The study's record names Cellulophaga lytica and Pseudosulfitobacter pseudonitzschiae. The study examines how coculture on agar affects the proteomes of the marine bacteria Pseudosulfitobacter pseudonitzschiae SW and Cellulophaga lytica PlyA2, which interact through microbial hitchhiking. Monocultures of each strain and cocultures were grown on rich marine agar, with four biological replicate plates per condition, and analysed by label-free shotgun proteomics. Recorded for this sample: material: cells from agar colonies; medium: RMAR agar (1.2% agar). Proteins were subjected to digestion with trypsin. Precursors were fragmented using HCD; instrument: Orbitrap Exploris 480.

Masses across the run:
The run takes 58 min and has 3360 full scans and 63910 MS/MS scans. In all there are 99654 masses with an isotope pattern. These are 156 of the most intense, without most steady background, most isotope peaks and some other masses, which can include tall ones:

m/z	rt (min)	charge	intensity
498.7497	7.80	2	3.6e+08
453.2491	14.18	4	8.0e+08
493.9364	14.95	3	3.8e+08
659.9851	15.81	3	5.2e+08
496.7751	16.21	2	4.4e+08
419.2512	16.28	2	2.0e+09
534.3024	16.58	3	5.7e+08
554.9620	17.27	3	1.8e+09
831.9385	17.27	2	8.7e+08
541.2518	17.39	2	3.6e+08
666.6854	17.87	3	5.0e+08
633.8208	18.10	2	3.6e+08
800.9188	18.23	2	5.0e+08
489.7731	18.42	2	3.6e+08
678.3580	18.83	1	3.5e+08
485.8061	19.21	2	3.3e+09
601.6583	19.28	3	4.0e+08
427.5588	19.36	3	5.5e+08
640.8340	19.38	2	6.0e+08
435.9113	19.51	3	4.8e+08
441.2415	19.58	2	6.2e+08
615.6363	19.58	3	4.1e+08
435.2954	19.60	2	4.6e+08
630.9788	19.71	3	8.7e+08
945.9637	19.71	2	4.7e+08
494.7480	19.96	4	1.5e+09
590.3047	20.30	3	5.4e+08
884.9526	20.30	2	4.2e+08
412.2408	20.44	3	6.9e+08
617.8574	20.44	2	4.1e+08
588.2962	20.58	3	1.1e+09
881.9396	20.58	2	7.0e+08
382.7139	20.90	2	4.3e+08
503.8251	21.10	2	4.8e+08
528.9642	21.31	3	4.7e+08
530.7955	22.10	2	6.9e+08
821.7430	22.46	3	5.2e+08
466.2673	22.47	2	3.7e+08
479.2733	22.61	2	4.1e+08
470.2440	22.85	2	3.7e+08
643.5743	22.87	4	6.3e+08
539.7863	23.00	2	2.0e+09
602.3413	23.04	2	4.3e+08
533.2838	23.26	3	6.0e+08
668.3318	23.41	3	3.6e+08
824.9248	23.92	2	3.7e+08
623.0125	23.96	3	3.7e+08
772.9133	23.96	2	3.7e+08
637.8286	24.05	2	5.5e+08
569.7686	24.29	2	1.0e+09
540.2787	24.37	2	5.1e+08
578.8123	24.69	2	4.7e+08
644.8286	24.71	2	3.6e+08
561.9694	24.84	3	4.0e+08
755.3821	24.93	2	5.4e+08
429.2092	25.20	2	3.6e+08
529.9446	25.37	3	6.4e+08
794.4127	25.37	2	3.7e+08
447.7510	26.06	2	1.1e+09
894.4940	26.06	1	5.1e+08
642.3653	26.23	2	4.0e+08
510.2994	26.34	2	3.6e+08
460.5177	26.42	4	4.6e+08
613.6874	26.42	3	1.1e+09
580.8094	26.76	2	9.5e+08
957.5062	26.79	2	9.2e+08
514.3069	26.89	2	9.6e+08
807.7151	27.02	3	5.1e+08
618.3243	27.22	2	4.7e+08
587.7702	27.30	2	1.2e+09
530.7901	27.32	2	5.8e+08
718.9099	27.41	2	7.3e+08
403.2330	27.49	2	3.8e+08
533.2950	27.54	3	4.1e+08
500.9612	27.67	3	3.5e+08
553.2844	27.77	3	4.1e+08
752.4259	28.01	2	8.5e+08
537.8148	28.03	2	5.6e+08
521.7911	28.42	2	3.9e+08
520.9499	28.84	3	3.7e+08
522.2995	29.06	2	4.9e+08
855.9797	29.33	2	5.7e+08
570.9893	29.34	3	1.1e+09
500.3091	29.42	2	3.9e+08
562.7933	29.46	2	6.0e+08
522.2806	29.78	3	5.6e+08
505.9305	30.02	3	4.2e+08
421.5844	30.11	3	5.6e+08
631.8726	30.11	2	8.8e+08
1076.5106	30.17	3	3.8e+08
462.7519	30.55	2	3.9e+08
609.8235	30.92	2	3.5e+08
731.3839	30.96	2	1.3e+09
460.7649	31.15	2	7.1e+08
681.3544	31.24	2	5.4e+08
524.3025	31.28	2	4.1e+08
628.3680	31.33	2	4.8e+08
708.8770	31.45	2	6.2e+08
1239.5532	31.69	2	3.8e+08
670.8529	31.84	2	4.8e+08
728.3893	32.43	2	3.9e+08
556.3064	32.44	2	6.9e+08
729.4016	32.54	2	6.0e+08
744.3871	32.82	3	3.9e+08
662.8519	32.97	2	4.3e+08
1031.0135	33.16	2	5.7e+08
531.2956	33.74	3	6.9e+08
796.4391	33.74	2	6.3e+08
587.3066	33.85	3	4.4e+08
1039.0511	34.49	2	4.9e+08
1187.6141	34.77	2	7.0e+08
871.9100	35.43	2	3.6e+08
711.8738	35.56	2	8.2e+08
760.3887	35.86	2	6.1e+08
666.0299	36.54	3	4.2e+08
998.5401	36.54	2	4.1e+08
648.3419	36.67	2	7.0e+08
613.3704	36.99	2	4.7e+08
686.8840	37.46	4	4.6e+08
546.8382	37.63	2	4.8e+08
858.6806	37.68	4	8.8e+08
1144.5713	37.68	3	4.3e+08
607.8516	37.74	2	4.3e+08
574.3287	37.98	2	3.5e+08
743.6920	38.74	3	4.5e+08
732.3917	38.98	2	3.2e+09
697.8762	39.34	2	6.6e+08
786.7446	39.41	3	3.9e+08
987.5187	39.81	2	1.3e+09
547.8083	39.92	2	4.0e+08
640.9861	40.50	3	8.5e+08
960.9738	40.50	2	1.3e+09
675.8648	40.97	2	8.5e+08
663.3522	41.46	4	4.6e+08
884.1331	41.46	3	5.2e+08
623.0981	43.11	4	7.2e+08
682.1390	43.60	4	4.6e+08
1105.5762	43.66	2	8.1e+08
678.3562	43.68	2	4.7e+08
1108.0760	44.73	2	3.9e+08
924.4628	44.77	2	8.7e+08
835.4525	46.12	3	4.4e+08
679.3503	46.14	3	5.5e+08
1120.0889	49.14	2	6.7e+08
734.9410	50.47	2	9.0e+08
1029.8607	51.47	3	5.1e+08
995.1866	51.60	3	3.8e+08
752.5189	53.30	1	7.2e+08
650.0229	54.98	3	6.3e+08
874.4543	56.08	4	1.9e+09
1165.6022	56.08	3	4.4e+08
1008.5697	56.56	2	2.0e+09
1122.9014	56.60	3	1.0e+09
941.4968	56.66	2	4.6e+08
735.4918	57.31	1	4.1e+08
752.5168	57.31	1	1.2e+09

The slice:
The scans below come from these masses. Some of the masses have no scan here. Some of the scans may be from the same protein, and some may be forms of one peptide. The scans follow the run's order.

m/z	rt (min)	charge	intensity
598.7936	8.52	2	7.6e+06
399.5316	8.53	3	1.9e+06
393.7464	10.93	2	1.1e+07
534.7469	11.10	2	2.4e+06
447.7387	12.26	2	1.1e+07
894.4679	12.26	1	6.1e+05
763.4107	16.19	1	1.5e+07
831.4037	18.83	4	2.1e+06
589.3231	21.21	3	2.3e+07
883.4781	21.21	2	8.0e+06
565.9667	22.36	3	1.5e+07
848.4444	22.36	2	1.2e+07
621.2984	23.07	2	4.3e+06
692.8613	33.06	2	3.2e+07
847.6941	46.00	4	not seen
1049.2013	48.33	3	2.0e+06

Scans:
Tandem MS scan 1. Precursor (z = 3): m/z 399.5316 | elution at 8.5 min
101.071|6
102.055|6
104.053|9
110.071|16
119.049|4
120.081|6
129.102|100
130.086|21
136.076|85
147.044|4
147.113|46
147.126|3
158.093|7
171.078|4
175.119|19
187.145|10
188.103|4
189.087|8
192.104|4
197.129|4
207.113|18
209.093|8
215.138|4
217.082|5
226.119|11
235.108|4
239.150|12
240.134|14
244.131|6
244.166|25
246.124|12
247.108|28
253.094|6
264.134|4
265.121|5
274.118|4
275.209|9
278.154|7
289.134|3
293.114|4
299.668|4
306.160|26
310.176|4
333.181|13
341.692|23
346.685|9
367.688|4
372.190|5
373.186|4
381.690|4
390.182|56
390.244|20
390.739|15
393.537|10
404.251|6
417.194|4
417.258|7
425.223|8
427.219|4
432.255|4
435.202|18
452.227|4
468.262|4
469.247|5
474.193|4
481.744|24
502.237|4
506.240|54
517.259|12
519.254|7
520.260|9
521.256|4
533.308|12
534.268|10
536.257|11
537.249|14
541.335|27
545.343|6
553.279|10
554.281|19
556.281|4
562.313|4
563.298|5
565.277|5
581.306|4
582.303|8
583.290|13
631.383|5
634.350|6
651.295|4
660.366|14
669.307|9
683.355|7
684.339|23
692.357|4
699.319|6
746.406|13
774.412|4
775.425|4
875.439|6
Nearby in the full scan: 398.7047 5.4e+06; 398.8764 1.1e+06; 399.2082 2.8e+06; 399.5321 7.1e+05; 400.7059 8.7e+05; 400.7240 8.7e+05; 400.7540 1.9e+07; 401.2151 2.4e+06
Identified fragments: {"y1": 147.113, "y2": 275.209, "y3": 404.251, "y5": 631.383, "y6": 746.406, "y7": 875.439, "y8^2": 481.744, "y9^2": 517.259, "b2": 235.108, "y1-H2O": 129.102, "y1-NH3": 130.086, "a2": 207.113, "Imm-E": 102.055, "Imm-Y": 136.076}
Likeliest peptide: YASEDNIEKK - 99%
Another precursor seems to contribute: VGSGAFMK [z=2] - b3 244.131, y2 278.154, b5 372.190, y3 425.223, b6 519.254, y5 553.279

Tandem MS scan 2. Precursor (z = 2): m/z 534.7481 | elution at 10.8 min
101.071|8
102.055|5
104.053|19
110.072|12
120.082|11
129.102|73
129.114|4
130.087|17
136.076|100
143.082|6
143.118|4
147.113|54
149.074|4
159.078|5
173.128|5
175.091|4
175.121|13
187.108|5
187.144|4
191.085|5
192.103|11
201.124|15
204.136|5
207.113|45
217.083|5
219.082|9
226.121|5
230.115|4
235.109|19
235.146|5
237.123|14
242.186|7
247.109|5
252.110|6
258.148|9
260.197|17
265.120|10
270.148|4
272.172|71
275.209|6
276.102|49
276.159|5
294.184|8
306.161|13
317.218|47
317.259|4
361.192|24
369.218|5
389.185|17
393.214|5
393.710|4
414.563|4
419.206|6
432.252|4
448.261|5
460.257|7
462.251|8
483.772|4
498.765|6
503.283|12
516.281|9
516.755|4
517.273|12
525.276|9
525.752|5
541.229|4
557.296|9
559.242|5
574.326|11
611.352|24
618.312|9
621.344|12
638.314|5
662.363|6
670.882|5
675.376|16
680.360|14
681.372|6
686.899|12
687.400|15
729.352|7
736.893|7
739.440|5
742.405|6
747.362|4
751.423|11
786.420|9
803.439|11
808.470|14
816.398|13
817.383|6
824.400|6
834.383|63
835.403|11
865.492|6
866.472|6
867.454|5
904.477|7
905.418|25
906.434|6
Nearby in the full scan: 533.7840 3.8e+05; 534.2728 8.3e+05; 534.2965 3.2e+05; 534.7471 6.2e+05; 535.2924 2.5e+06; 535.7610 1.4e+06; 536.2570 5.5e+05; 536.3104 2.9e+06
Against scan 1, the neutral mass is about 128.09 Da lighter. Shared peaks include scan 1's b2 and y1. Shifted by that mass: that scan's y3 to 276.159 (y2 here), y5 to 503.283 (y4 here), y6 to 618.312 (y5 here), y7 to 747.362 (y6 here).
Identified fragments: {"y1": 147.113, "y2": 276.159, "y4": 503.283, "y5": 618.312, "y6": 747.362, "y7": 834.383, "y8": 905.418, "b2": 235.109, "y1-H2O": 129.102, "y1-NH3": 130.087, "y2-H2O": 258.148, "y6-H2O": 729.352, "a2": 207.113, "Imm-E": 102.055, "Imm-Y": 136.076}
Likeliest peptide: YASEDNIEK - 99%

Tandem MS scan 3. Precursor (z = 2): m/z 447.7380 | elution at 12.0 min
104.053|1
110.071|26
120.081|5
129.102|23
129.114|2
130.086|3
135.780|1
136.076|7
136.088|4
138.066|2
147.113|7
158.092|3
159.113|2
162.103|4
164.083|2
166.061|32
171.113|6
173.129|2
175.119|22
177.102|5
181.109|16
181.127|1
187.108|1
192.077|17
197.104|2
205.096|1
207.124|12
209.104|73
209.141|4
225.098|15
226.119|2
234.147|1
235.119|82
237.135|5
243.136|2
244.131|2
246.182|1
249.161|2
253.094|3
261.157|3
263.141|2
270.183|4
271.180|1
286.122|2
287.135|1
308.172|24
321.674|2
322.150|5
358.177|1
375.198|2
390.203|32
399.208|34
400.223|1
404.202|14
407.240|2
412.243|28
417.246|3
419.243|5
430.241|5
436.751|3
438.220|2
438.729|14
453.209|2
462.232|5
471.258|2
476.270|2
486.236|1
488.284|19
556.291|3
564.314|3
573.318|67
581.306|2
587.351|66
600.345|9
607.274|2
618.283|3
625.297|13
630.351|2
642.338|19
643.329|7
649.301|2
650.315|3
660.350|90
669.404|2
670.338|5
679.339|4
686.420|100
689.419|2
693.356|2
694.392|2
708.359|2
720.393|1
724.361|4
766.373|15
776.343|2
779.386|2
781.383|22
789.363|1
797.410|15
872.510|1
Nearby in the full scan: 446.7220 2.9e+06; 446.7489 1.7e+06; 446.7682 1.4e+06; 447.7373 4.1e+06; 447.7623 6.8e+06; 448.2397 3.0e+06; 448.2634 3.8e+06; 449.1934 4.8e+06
Identified fragments: {"y1": 147.113, "y2": 261.157, "y3": 375.198, "y4": 462.232, "y5": 625.297, "y6": 724.361, "y7": 781.383, "b2": 171.113, "b3": 270.183, "y1-H2O": 129.102, "y1-NH3": 130.086, "y2-NH3": 244.131, "y3-NH3": 358.177, "y5-H2O": 607.274, "parent-H2O^2": 438.729, "Imm-Y": 136.076}
Likeliest peptide: IGVYSNNK - 90%
Another precursor seems to contribute: AHVVALER [z=2] - y1 175.119, b2 209.104, b3 308.172, b4 407.240, y3 417.246, y4 488.284, y5 587.351, y6 686.420

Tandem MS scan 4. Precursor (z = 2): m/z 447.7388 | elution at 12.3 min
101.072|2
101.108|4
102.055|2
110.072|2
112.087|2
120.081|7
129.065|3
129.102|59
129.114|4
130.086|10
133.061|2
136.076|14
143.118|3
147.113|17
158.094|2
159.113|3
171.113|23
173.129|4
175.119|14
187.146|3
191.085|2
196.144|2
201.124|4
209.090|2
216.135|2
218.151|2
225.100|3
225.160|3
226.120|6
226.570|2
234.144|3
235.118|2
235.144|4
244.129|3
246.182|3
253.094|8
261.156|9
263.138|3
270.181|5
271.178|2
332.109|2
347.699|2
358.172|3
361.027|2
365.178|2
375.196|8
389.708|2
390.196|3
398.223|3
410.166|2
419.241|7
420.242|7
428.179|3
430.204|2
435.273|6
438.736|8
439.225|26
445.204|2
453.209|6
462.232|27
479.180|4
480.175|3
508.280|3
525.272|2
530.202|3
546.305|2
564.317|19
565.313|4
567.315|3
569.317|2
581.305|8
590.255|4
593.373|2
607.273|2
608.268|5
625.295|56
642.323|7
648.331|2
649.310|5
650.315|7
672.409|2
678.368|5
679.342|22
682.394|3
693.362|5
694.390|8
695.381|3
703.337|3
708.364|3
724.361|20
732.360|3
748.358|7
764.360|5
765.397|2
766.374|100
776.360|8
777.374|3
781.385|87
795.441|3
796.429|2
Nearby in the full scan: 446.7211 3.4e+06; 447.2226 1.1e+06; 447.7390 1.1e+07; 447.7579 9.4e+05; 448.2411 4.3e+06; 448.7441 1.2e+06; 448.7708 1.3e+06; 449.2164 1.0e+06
Same precursor as scan 3 and at about the same time. Recurring here: that scan's b3, y1, y2, y3, y4, y5, y6 and y7.
Identified fragments: {"y1": 147.113, "y2": 261.156, "y3": 375.196, "y4": 462.232, "y5": 625.295, "y6": 724.361, "y7": 781.385, "b2": 171.113, "b3": 270.181, "b7": 748.358, "y1-H2O": 129.102, "y1-NH3": 130.086, "y2-NH3": 244.129, "y3-NH3": 358.172, "y4-NH3": 445.204, "y5-NH3": 608.268, "y7-NH3": 764.360, "a2": 143.118, "parent-H2O^2": 438.736, "parent-NH3^2": 439.225, "int(VY-CO)": 235.144, "int(VY)": 263.138, "Imm-K": 101.108, "Imm-Y": 136.076}
Likeliest peptide: IGVYSNNK - 99%
Another precursor seems to contribute: KSDEFIR [z=2] - y1 175.119, b2 216.135, y3 435.273, y4 564.317, b5 607.273, y5 679.342, y6 766.374

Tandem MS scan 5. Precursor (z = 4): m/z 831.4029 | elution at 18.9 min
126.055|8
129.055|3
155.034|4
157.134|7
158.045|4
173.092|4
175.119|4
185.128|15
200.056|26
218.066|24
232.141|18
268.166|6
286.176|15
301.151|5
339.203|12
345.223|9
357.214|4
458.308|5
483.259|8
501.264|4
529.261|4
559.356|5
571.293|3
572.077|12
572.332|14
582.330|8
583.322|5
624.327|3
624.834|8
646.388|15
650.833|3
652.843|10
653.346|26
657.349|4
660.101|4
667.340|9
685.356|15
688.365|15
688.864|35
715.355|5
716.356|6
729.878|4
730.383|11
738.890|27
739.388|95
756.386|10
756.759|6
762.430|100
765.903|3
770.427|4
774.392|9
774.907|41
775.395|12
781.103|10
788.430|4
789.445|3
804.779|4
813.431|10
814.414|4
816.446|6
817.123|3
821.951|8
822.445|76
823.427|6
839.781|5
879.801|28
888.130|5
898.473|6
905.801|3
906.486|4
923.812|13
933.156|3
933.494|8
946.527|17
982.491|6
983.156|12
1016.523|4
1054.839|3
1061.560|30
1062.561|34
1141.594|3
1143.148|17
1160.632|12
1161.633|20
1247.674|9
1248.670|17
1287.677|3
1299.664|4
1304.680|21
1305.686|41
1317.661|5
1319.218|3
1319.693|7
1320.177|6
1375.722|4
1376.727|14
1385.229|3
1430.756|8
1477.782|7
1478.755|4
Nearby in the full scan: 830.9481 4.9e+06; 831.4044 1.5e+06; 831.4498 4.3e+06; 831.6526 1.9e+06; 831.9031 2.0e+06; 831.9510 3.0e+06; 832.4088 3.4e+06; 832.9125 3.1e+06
Identified fragments: none
Likeliest peptide: unidentified
Several fragments fit a peptide of similar m/z: IATAGSVDDGKSTLIGR [z=2] - y1 175.119, b2 185.128, y2 232.141, b3 286.176, y3 345.223, b4 357.214, y4 458.308, b6 501.264, y5 559.356, y6 646.388, y9 946.527, y10 1061.560, y11 1160.632, y13 1304.680, y14 1375.722

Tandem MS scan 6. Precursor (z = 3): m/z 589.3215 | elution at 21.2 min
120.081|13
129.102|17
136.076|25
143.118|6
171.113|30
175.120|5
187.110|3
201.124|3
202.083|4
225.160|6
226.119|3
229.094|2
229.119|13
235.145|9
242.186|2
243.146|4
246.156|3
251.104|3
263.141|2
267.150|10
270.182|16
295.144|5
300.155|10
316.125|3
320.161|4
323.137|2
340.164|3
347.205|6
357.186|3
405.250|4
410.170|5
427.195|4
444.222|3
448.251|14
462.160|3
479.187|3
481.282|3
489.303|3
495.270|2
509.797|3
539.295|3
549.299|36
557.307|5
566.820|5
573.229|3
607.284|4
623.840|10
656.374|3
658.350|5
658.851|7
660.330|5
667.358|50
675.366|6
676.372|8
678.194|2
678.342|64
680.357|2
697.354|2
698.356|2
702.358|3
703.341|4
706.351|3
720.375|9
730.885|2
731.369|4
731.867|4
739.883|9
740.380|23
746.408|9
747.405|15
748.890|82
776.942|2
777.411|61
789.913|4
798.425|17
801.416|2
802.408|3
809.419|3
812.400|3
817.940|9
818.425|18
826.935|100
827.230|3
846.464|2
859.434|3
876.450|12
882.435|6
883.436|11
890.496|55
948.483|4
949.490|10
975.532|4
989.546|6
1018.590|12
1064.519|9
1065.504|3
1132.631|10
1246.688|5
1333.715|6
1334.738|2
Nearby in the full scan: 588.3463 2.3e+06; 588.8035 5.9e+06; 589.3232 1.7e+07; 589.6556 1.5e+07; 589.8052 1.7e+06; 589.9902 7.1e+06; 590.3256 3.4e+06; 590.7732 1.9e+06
Against scan 4, the neutral mass is about 871.48 Da heavier. Shared peaks include that scan's b2 and b3. Shifted by that mass: scan 4's y1 to 1018.590 (y9 here), y2 to 1132.631 (y10 here), y3 to 1246.688 (y11 here), y4 to 1333.715 (y12 here).
Identified fragments: {"y1": 175.120, "y2": 246.156, "y3": 347.205, "y4": 448.251, "y5": 549.299, "y6": 678.342, "y7": 777.411, "y8": 890.496, "y9": 1018.590, "y9^2": 509.797, "y10": 1132.631, "y10^2": 566.820, "y11": 1246.688, "y11^2": 623.840, "y12": 1333.715, "y12^2": 667.358, "y13^2": 748.890, "y14^2": 798.425, "y15^2": 826.935, "b2": 171.113, "b3": 270.182, "b8": 876.450, "b9": 989.546, "b9^2": 495.270, "y6-H2O": 660.330, "y12-H2O^2": 658.350, "y12-NH3^2": 658.851, "y13-H2O^2": 739.883, "y13-NH3^2": 740.380, "y14-NH3^2": 789.913, "y15-NH3^2": 818.425, "b8-NH3": 859.434, "a2": 143.118, "a3": 242.186, "int(VE-CO)": 201.124, "int(SN)": 202.083, "int(NN)": 229.094, "int(VE)": 229.119, "int(VY-CO)": 235.145, "int(NK)": 243.146, "int(YS)": 251.104, "int(VY)": 263.141, "int(SNN)": 316.125, "int(GVY)": 320.161, "int(NNK)": 357.186, "int(SNNK)": 444.222, "int(YSNN)": 479.187, "Imm-Y": 136.076}
Likeliest peptide: IGVYSNNKLVETTTAR - 99%

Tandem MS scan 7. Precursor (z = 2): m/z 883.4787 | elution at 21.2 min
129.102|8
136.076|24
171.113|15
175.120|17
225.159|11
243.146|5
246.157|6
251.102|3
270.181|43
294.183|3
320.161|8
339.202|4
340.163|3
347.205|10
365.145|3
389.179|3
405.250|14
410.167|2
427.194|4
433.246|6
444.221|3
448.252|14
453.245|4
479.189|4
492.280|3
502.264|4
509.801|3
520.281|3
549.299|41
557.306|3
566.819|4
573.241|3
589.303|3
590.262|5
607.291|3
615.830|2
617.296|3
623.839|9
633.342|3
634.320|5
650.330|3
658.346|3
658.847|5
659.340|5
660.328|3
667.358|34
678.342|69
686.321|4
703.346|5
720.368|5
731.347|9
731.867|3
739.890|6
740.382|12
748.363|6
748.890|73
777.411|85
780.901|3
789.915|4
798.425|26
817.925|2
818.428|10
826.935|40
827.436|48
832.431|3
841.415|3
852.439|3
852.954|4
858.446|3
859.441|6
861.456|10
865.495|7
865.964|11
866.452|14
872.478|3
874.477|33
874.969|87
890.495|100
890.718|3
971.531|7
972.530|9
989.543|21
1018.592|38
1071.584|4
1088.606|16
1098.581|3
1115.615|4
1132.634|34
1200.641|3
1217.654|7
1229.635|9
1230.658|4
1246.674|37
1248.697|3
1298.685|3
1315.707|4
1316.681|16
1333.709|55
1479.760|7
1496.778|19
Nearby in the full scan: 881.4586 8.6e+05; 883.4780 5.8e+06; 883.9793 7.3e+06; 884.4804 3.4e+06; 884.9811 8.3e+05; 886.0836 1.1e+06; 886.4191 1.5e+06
The same neutral mass as scan 6, at another charge and at about the same time. Shared peaks include that scan's y10^2, y11, y11^2, y12, y12^2, y13^2, y14^2 and y15^2.
Identified fragments: {"y1": 175.120, "y2": 246.157, "y3": 347.205, "y4": 448.252, "y5": 549.299, "y6": 678.342, "y7": 777.411, "y8": 890.495, "y9": 1018.592, "y9^2": 509.801, "y10": 1132.634, "y10^2": 566.819, "y11": 1246.674, "y11^2": 623.839, "y12": 1333.709, "y12^2": 667.358, "y13": 1496.778, "y13^2": 748.890, "y14^2": 798.425, "y15^2": 826.935, "b2": 171.113, "b3": 270.181, "b4": 433.246, "b5": 520.281, "b6": 634.320, "b7": 748.363, "b9": 989.543, "b10": 1088.606, "b11": 1217.654, "y6-H2O": 660.328, "y8-H2O": 872.478, "y10-NH3": 1115.615, "y12-H2O": 1315.707, "y12-NH3": 1316.681, "y12-NH3^2": 658.847, "y13-H2O^2": 739.890, "y13-NH3^2": 740.382, "y14-NH3^2": 789.915, "y15-H2O^2": 817.925, "y15-NH3^2": 818.428, "b5-H2O": 502.264, "b6-NH3": 617.296, "b8-H2O": 858.446, "b9-H2O": 971.531, "b10-NH3": 1071.584, "a4": 405.250, "a5": 492.280, "a7": 720.368, "parent-H2O^2": 874.477, "parent-NH3^2": 874.969, "int(NK)": 243.146, "int(YS)": 251.102, "int(GVY)": 320.161, "int(YSN)": 365.145, "int(SNNK)": 444.221, "int(YSNN)": 479.189, "Imm-Y": 136.076, "y15^2 iso1": 827.436}
Likeliest peptide: IGVYSNNKLVETTTAR - 99%

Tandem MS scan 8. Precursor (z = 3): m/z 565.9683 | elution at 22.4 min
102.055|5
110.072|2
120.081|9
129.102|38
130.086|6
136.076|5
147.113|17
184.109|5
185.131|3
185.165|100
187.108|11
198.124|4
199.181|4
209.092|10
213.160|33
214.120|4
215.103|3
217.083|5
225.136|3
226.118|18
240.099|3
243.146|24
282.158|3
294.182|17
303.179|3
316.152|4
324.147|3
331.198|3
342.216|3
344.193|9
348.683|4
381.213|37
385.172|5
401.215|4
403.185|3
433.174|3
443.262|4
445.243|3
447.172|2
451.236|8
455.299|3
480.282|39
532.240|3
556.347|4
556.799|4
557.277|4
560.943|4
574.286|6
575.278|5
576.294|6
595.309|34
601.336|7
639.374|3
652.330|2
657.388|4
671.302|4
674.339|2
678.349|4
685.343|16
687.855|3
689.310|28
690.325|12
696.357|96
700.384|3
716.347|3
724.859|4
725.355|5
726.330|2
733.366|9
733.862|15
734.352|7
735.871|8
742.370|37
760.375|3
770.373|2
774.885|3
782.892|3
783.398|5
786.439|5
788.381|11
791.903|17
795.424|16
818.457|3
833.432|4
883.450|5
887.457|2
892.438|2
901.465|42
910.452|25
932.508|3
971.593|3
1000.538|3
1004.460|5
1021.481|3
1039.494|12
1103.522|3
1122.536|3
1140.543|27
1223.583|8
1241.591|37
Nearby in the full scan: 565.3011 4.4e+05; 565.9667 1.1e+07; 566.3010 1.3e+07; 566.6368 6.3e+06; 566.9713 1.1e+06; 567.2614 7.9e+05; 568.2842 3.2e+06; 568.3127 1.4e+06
Identified fragments: {"y1": 147.113, "y2": 294.182, "y3": 381.213, "y4": 480.282, "y5": 595.309, "y6": 696.357, "y6^2": 348.683, "y7": 795.424, "y8": 910.452, "y9": 1039.494, "y10": 1140.543, "y11": 1241.591, "y12^2": 685.343, "y13^2": 742.370, "y14^2": 791.903, "b2": 213.160, "b4": 455.299, "b5": 556.347, "b6": 657.388, "b7": 786.439, "b8": 901.465, "b8^2": 451.236, "b9": 1000.538, "y1-H2O": 129.102, "y1-NH3": 130.086, "y6-H2O": 678.349, "y8-H2O": 892.438, "y9-H2O": 1021.481, "y10-H2O": 1122.536, "y11-H2O": 1223.583, "y13-H2O^2": 733.366, "y13-NH3^2": 733.862, "y14-H2O^2": 782.892, "b8-H2O": 883.450, "a2": 185.165, "int(VS)": 187.108, "int(VN)": 214.120, "int(DV)": 215.103, "int(TD)": 217.083, "int(NK)": 243.146, "int(DVT)": 316.152, "int(KTT)": 331.198, "int(VNK)": 342.216, "int(NKT)": 344.193, "int(TDVS)": 403.185, "int(VNKT)": 443.262, "int(NKTT)": 445.243, "int(TTED)": 447.172, "Imm-E": 102.055, "Imm-F": 120.081, "y14-H2O^2 iso1": 783.398}
Likeliest peptide: LVNKTTEDVTDVSFK - 99%

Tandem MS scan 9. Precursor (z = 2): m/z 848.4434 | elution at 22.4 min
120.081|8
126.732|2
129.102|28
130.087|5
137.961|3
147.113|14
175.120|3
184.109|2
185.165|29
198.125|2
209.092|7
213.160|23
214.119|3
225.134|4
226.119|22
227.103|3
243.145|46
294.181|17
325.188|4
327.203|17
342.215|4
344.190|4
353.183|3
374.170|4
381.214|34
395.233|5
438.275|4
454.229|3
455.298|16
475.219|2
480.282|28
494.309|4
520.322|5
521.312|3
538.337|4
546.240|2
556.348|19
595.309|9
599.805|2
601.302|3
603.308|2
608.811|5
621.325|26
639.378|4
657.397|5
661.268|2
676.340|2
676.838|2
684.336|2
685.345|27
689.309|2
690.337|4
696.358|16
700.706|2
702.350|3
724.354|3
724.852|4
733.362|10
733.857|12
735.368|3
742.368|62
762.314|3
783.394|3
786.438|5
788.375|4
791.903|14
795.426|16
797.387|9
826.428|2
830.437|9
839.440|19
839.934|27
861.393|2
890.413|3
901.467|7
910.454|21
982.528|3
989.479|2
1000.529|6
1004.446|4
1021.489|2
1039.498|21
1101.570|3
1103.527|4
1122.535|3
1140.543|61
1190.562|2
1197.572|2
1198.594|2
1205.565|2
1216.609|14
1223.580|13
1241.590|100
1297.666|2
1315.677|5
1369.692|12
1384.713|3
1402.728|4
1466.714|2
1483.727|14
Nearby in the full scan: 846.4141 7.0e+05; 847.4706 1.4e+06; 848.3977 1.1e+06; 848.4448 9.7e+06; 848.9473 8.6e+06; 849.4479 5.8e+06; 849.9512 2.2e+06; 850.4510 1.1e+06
Same neutral mass as scan 8, at another charge and at about the same time. Shared peaks include that scan's y7, y8, y9, y10, y11, y12^2, y13^2 and y14^2.
Identified fragments: {"y1": 147.113, "y2": 294.181, "y3": 381.214, "y4": 480.282, "y5": 595.309, "y6": 696.358, "y7": 795.426, "y8": 910.454, "y9": 1039.498, "y10": 1140.543, "y11": 1241.590, "y12": 1369.692, "y12^2": 685.345, "y13": 1483.727, "y13^2": 742.368, "y14^2": 791.903, "b2": 213.160, "b3": 327.203, "b4": 455.298, "b5": 556.348, "b6": 657.397, "b7": 786.438, "b8": 901.467, "b9": 1000.529, "b10": 1101.570, "b11": 1216.609, "b11^2": 608.811, "b12": 1315.677, "y1-H2O": 129.102, "y1-NH3": 130.087, "y9-H2O": 1021.489, "y10-H2O": 1122.535, "y11-H2O": 1223.580, "y12-H2O^2": 676.340, "y12-NH3^2": 676.838, "y13-NH3": 1466.714, "y13-H2O^2": 733.362, "y13-NH3^2": 733.857, "y14-NH3^2": 783.394, "b4-NH3": 438.275, "b5-H2O": 538.337, "b6-H2O": 639.378, "b9-H2O": 982.528, "b11-H2O": 1198.594, "b11-H2O^2": 599.805, "b12-H2O": 1297.666, "a2": 185.165, "parent-H2O^2": 839.440, "parent-NH3^2": 839.934, "int(VN)": 214.119, "int(NK)": 243.145, "int(VNK)": 342.215, "Imm-F": 120.081}
Likeliest peptide: LVNKTTEDVTDVSFK - 99%

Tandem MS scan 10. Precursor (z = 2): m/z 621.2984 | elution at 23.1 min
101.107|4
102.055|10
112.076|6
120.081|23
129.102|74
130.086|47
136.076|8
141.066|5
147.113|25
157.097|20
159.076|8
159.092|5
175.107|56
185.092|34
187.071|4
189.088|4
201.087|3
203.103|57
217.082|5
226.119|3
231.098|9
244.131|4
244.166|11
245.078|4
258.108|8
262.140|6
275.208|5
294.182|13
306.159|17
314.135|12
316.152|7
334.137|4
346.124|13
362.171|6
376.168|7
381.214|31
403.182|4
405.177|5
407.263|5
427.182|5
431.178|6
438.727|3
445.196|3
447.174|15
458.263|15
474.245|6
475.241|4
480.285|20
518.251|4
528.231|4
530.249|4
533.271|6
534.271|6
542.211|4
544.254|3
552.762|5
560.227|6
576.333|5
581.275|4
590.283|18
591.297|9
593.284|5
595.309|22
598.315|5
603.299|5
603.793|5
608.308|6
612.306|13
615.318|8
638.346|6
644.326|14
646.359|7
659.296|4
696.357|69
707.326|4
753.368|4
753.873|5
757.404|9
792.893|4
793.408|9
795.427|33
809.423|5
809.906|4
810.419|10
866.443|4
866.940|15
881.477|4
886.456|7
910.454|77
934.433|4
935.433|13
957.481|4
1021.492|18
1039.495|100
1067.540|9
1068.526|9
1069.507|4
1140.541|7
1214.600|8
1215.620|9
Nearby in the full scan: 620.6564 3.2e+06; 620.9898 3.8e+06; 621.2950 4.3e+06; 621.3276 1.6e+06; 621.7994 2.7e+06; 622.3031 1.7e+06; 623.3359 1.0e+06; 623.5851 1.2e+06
Relative to scan 9, this peptide measures about 454.29 Da lighter. Recurring here: scan 9's y3, y4, y5, y6, y7, y8, y9 and y10. Shifted by that mass: scan 9's b6 to 203.103 (b2 here), b8 to 447.174 (b4 here).
Identified fragments: {"y1": 147.113, "y2": 294.182, "y3": 381.214, "y4": 480.285, "y5": 595.309, "y6": 696.357, "y7": 795.427, "y8": 910.454, "y9": 1039.495, "y10": 1140.541, "b2": 203.103, "b4": 447.174, "y1-H2O": 129.102, "y1-NH3": 130.086, "y9-H2O": 1021.492, "b2-H2O": 185.092, "b3-H2O": 314.135, "b5-H2O": 528.231, "a2": 175.107, "int(TD-CO)": 189.088, "int(TD)": 217.082, "int(TE)": 231.098, "int(ED)": 245.078, "int(DVT)": 316.152, "int(TED)": 346.124, "int(TDVS)": 403.182, "int(DVTD)": 431.178, "int(TEDV)": 445.196, "Imm-K": 101.107, "Imm-E": 102.055, "Imm-F": 120.081}
Likeliest peptide: TTEDVTDVSFK - 99%

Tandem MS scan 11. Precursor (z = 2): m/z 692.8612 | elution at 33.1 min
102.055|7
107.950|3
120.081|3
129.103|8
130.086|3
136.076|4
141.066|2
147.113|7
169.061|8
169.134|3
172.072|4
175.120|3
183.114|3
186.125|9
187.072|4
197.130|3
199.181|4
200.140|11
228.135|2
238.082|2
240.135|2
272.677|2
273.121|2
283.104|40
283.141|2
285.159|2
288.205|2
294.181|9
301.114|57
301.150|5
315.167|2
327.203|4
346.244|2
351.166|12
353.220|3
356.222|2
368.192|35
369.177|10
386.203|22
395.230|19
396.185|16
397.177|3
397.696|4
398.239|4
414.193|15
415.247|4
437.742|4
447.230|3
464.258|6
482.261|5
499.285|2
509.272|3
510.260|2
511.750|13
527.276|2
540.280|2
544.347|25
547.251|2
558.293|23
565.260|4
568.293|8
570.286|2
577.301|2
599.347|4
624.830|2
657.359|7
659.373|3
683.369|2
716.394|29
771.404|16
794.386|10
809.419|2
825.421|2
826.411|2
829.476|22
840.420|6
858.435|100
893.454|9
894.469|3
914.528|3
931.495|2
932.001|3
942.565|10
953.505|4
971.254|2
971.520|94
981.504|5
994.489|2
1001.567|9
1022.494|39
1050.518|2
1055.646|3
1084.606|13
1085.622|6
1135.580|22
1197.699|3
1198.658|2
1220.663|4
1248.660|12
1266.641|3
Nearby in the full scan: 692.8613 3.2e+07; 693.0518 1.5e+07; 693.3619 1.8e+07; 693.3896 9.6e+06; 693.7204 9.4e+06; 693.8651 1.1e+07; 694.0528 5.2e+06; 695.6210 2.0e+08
Identified fragments: {"y1": 147.113, "y2": 294.181, "y3": 395.230, "y4": 558.293, "y5": 657.359, "y6": 771.404, "y6^2": 386.203, "y7": 858.435, "y8": 971.520, "y9": 1084.606, "y10": 1198.658, "b2": 187.072, "b3": 301.114, "y1-H2O": 129.103, "y1-NH3": 130.086, "y4-H2O": 540.280, "y7-H2O": 840.420, "y8-H2O": 953.505, "b2-H2O": 169.061, "b3-H2O": 283.104, "b4-H2O": 396.185, "b4-NH3": 397.177, "b5-H2O": 509.272, "b5-NH3": 510.260, "b8-H2O": 809.419, "a1": 102.055, "a3": 273.121, "int(GN)": 172.072, "int(NI-CO)": 200.140, "int(NI)": 228.135, "int(SNV-H2O)": 283.141, "int(SNV)": 301.150, "int(ISN)": 315.167, "int(GNII)": 398.239, "Imm-F": 120.081, "Imm-Y": 136.076}
Likeliest peptide: EGNIISNVYTFK - 99%
Another precursor seems to contribute: YFRPTEVELLIGDPTKAK [z=3] - y3 346.244, y5 544.347, y6 659.373, y7 716.394, b6 794.386, y8 829.476, b7 893.454, y9 942.565, b8 1022.494, y10 1055.646, b9 1135.580, b10 1248.660

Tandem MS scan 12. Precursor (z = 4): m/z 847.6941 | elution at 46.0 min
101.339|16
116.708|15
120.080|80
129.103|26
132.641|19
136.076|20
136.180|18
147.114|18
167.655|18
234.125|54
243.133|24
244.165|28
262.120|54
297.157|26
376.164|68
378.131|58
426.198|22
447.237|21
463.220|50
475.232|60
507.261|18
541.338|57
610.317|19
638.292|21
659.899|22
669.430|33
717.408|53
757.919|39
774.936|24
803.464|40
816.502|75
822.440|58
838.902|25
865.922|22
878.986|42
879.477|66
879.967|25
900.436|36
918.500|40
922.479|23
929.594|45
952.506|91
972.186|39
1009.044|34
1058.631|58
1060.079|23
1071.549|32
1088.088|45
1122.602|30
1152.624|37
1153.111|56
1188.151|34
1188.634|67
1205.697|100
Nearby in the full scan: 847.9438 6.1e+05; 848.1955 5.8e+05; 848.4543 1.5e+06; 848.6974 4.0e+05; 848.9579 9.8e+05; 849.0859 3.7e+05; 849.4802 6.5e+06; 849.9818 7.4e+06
Identified fragments: {"y1": 147.114, "y7": 803.464, "y8": 918.500, "y14^2": 757.919, "y15^2": 822.440, "y16^2": 878.986, "y17^2": 952.506, "y18^2": 1009.044, "y20^2": 1088.088, "y21^2": 1152.624, "y22^2": 1188.151, "b2": 262.120, "b3": 376.164, "b4": 475.232, "b8": 900.436, "y1-H2O": 129.103, "a2": 234.125, "a4": 447.237, "int(PAQ)": 297.157, "int(PAQE)": 426.198, "Imm-F": 120.080}
Likeliest peptide: NFNVPAQELAEGTLFIEINNAALN[Deamidated]GDKDKLK - 85%

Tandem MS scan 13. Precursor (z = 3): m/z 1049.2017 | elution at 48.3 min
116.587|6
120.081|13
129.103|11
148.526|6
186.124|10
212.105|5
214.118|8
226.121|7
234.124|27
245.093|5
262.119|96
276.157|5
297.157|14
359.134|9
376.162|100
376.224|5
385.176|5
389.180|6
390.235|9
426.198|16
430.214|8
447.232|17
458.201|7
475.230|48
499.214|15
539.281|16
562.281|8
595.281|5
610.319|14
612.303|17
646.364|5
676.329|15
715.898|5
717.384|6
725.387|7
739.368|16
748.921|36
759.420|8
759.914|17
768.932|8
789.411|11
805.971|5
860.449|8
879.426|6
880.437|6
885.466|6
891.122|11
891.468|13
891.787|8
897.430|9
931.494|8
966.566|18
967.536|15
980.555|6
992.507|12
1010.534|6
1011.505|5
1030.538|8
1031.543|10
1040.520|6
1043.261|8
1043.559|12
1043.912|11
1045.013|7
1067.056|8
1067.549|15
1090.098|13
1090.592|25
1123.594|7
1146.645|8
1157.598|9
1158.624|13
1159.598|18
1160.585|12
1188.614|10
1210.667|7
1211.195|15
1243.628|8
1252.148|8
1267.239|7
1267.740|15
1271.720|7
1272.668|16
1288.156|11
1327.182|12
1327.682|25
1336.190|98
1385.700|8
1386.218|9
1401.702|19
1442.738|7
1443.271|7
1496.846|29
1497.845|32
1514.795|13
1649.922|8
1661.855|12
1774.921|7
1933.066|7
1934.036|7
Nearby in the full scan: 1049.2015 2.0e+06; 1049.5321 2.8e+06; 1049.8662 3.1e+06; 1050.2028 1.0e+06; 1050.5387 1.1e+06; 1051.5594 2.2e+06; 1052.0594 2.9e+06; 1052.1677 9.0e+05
Relative to scan 12, the neutral mass is about 242.16 Da lighter. Recurring here: scan 12's b2, b3 and b4. Shifted by that mass, divided by the ion's charge: that scan's y8 to 676.329 (y6 here), y21^2 to 1031.543 (y19^2 here), y22^2 to 1067.056 (y20^2 here).
Identified fragments: {"y3": 390.235, "y5": 562.281, "y6": 676.329, "y7": 789.411, "y8": 860.449, "y9": 931.494, "y12": 1272.668, "y13": 1401.702, "y14": 1514.795, "y15": 1661.855, "y16": 1774.921, "y19^2": 1031.543, "y20^2": 1067.056, "y21^2": 1123.594, "y23^2": 1252.148, "y25^2": 1336.190, "y26^2": 1385.700, "b2": 262.119, "b3": 376.162, "b4": 475.230, "b27^2": 1442.738, "y1-H2O": 129.103, "y23-NH3^2": 1243.628, "y25-H2O^2": 1327.182, "y25-NH3^2": 1327.682, "b2-NH3": 245.093, "b3-NH3": 359.134, "b4-NH3": 458.201, "a2": 234.124, "int(NV-CO)": 186.124, "int(NV)": 214.118, "int(PAQ)": 297.157, "int(PAQE)": 426.198, "int(PAQEL)": 539.281, "int(PAQELA)": 610.319, "Imm-F": 120.081, "y20^2 iso1": 1067.549}
Likeliest peptide: NFNVPAQELAEGTLFIEINNAALNGDKDK - 99%
Another precursor seems to contribute: SPEANIIKLPNISASIPQLKEAIAELQEK [z=3] - y2 276.157, b4 385.176, b5 499.214, b6 612.303, y6 717.384, b7 725.387, b9 966.566, y9 1030.538, y11 1271.720, y13 1496.846

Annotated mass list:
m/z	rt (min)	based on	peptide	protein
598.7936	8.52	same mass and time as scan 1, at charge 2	YASEDNIEKK	Cytochrome c oxidase accessory protein CcoG (F0REA0)
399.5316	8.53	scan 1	YASEDNIEKK	Cytochrome c oxidase accessory protein CcoG (F0REA0)
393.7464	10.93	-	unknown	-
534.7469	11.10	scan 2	YASEDNIEK	Cytochrome c oxidase accessory protein CcoG (F0REA0)
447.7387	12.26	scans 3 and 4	IGVYSNNK	Cytochrome c oxidase accessory protein CcoG (F0REA0)
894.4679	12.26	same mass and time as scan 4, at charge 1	IGVYSNNK	Cytochrome c oxidase accessory protein CcoG (F0REA0)
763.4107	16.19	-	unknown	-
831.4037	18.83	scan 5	unknown	-
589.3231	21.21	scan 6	IGVYSNNKLVETTTAR	Cytochrome c oxidase accessory protein CcoG (F0REA0)
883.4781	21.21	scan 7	IGVYSNNKLVETTTAR	Cytochrome c oxidase accessory protein CcoG (F0REA0)
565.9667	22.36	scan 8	LVNKTTEDVTDVSFK	Cytochrome c oxidase accessory protein CcoG (F0REA0)
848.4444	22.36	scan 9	LVNKTTEDVTDVSFK	Cytochrome c oxidase accessory protein CcoG (F0REA0)
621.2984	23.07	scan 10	TTEDVTDVSFK	Cytochrome c oxidase accessory protein CcoG (F0REA0)
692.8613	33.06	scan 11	EGNIISNVYTFK	Cytochrome c oxidase accessory protein CcoG (F0REA0)
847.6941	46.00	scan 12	NFNVPAQELAEGTLFIEINNAALN[Deamidated]GDKDKLK	Cytochrome c oxidase accessory protein CcoG (F0REA0)
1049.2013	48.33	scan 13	NFNVPAQELAEGTLFIEINNAALNGDKDK	Cytochrome c oxidase accessory protein CcoG (F0REA0)

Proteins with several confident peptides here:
- Scans 1, 2, 3, 4, 6, 7, 8, 9, 10, 11, 12 and 13: 9 peptides of Cytochrome c oxidase accessory protein CcoG (Celly_2053, F0REA0). These scans cover residues 318-327, 376-402 and 417-463 of its 471 residues.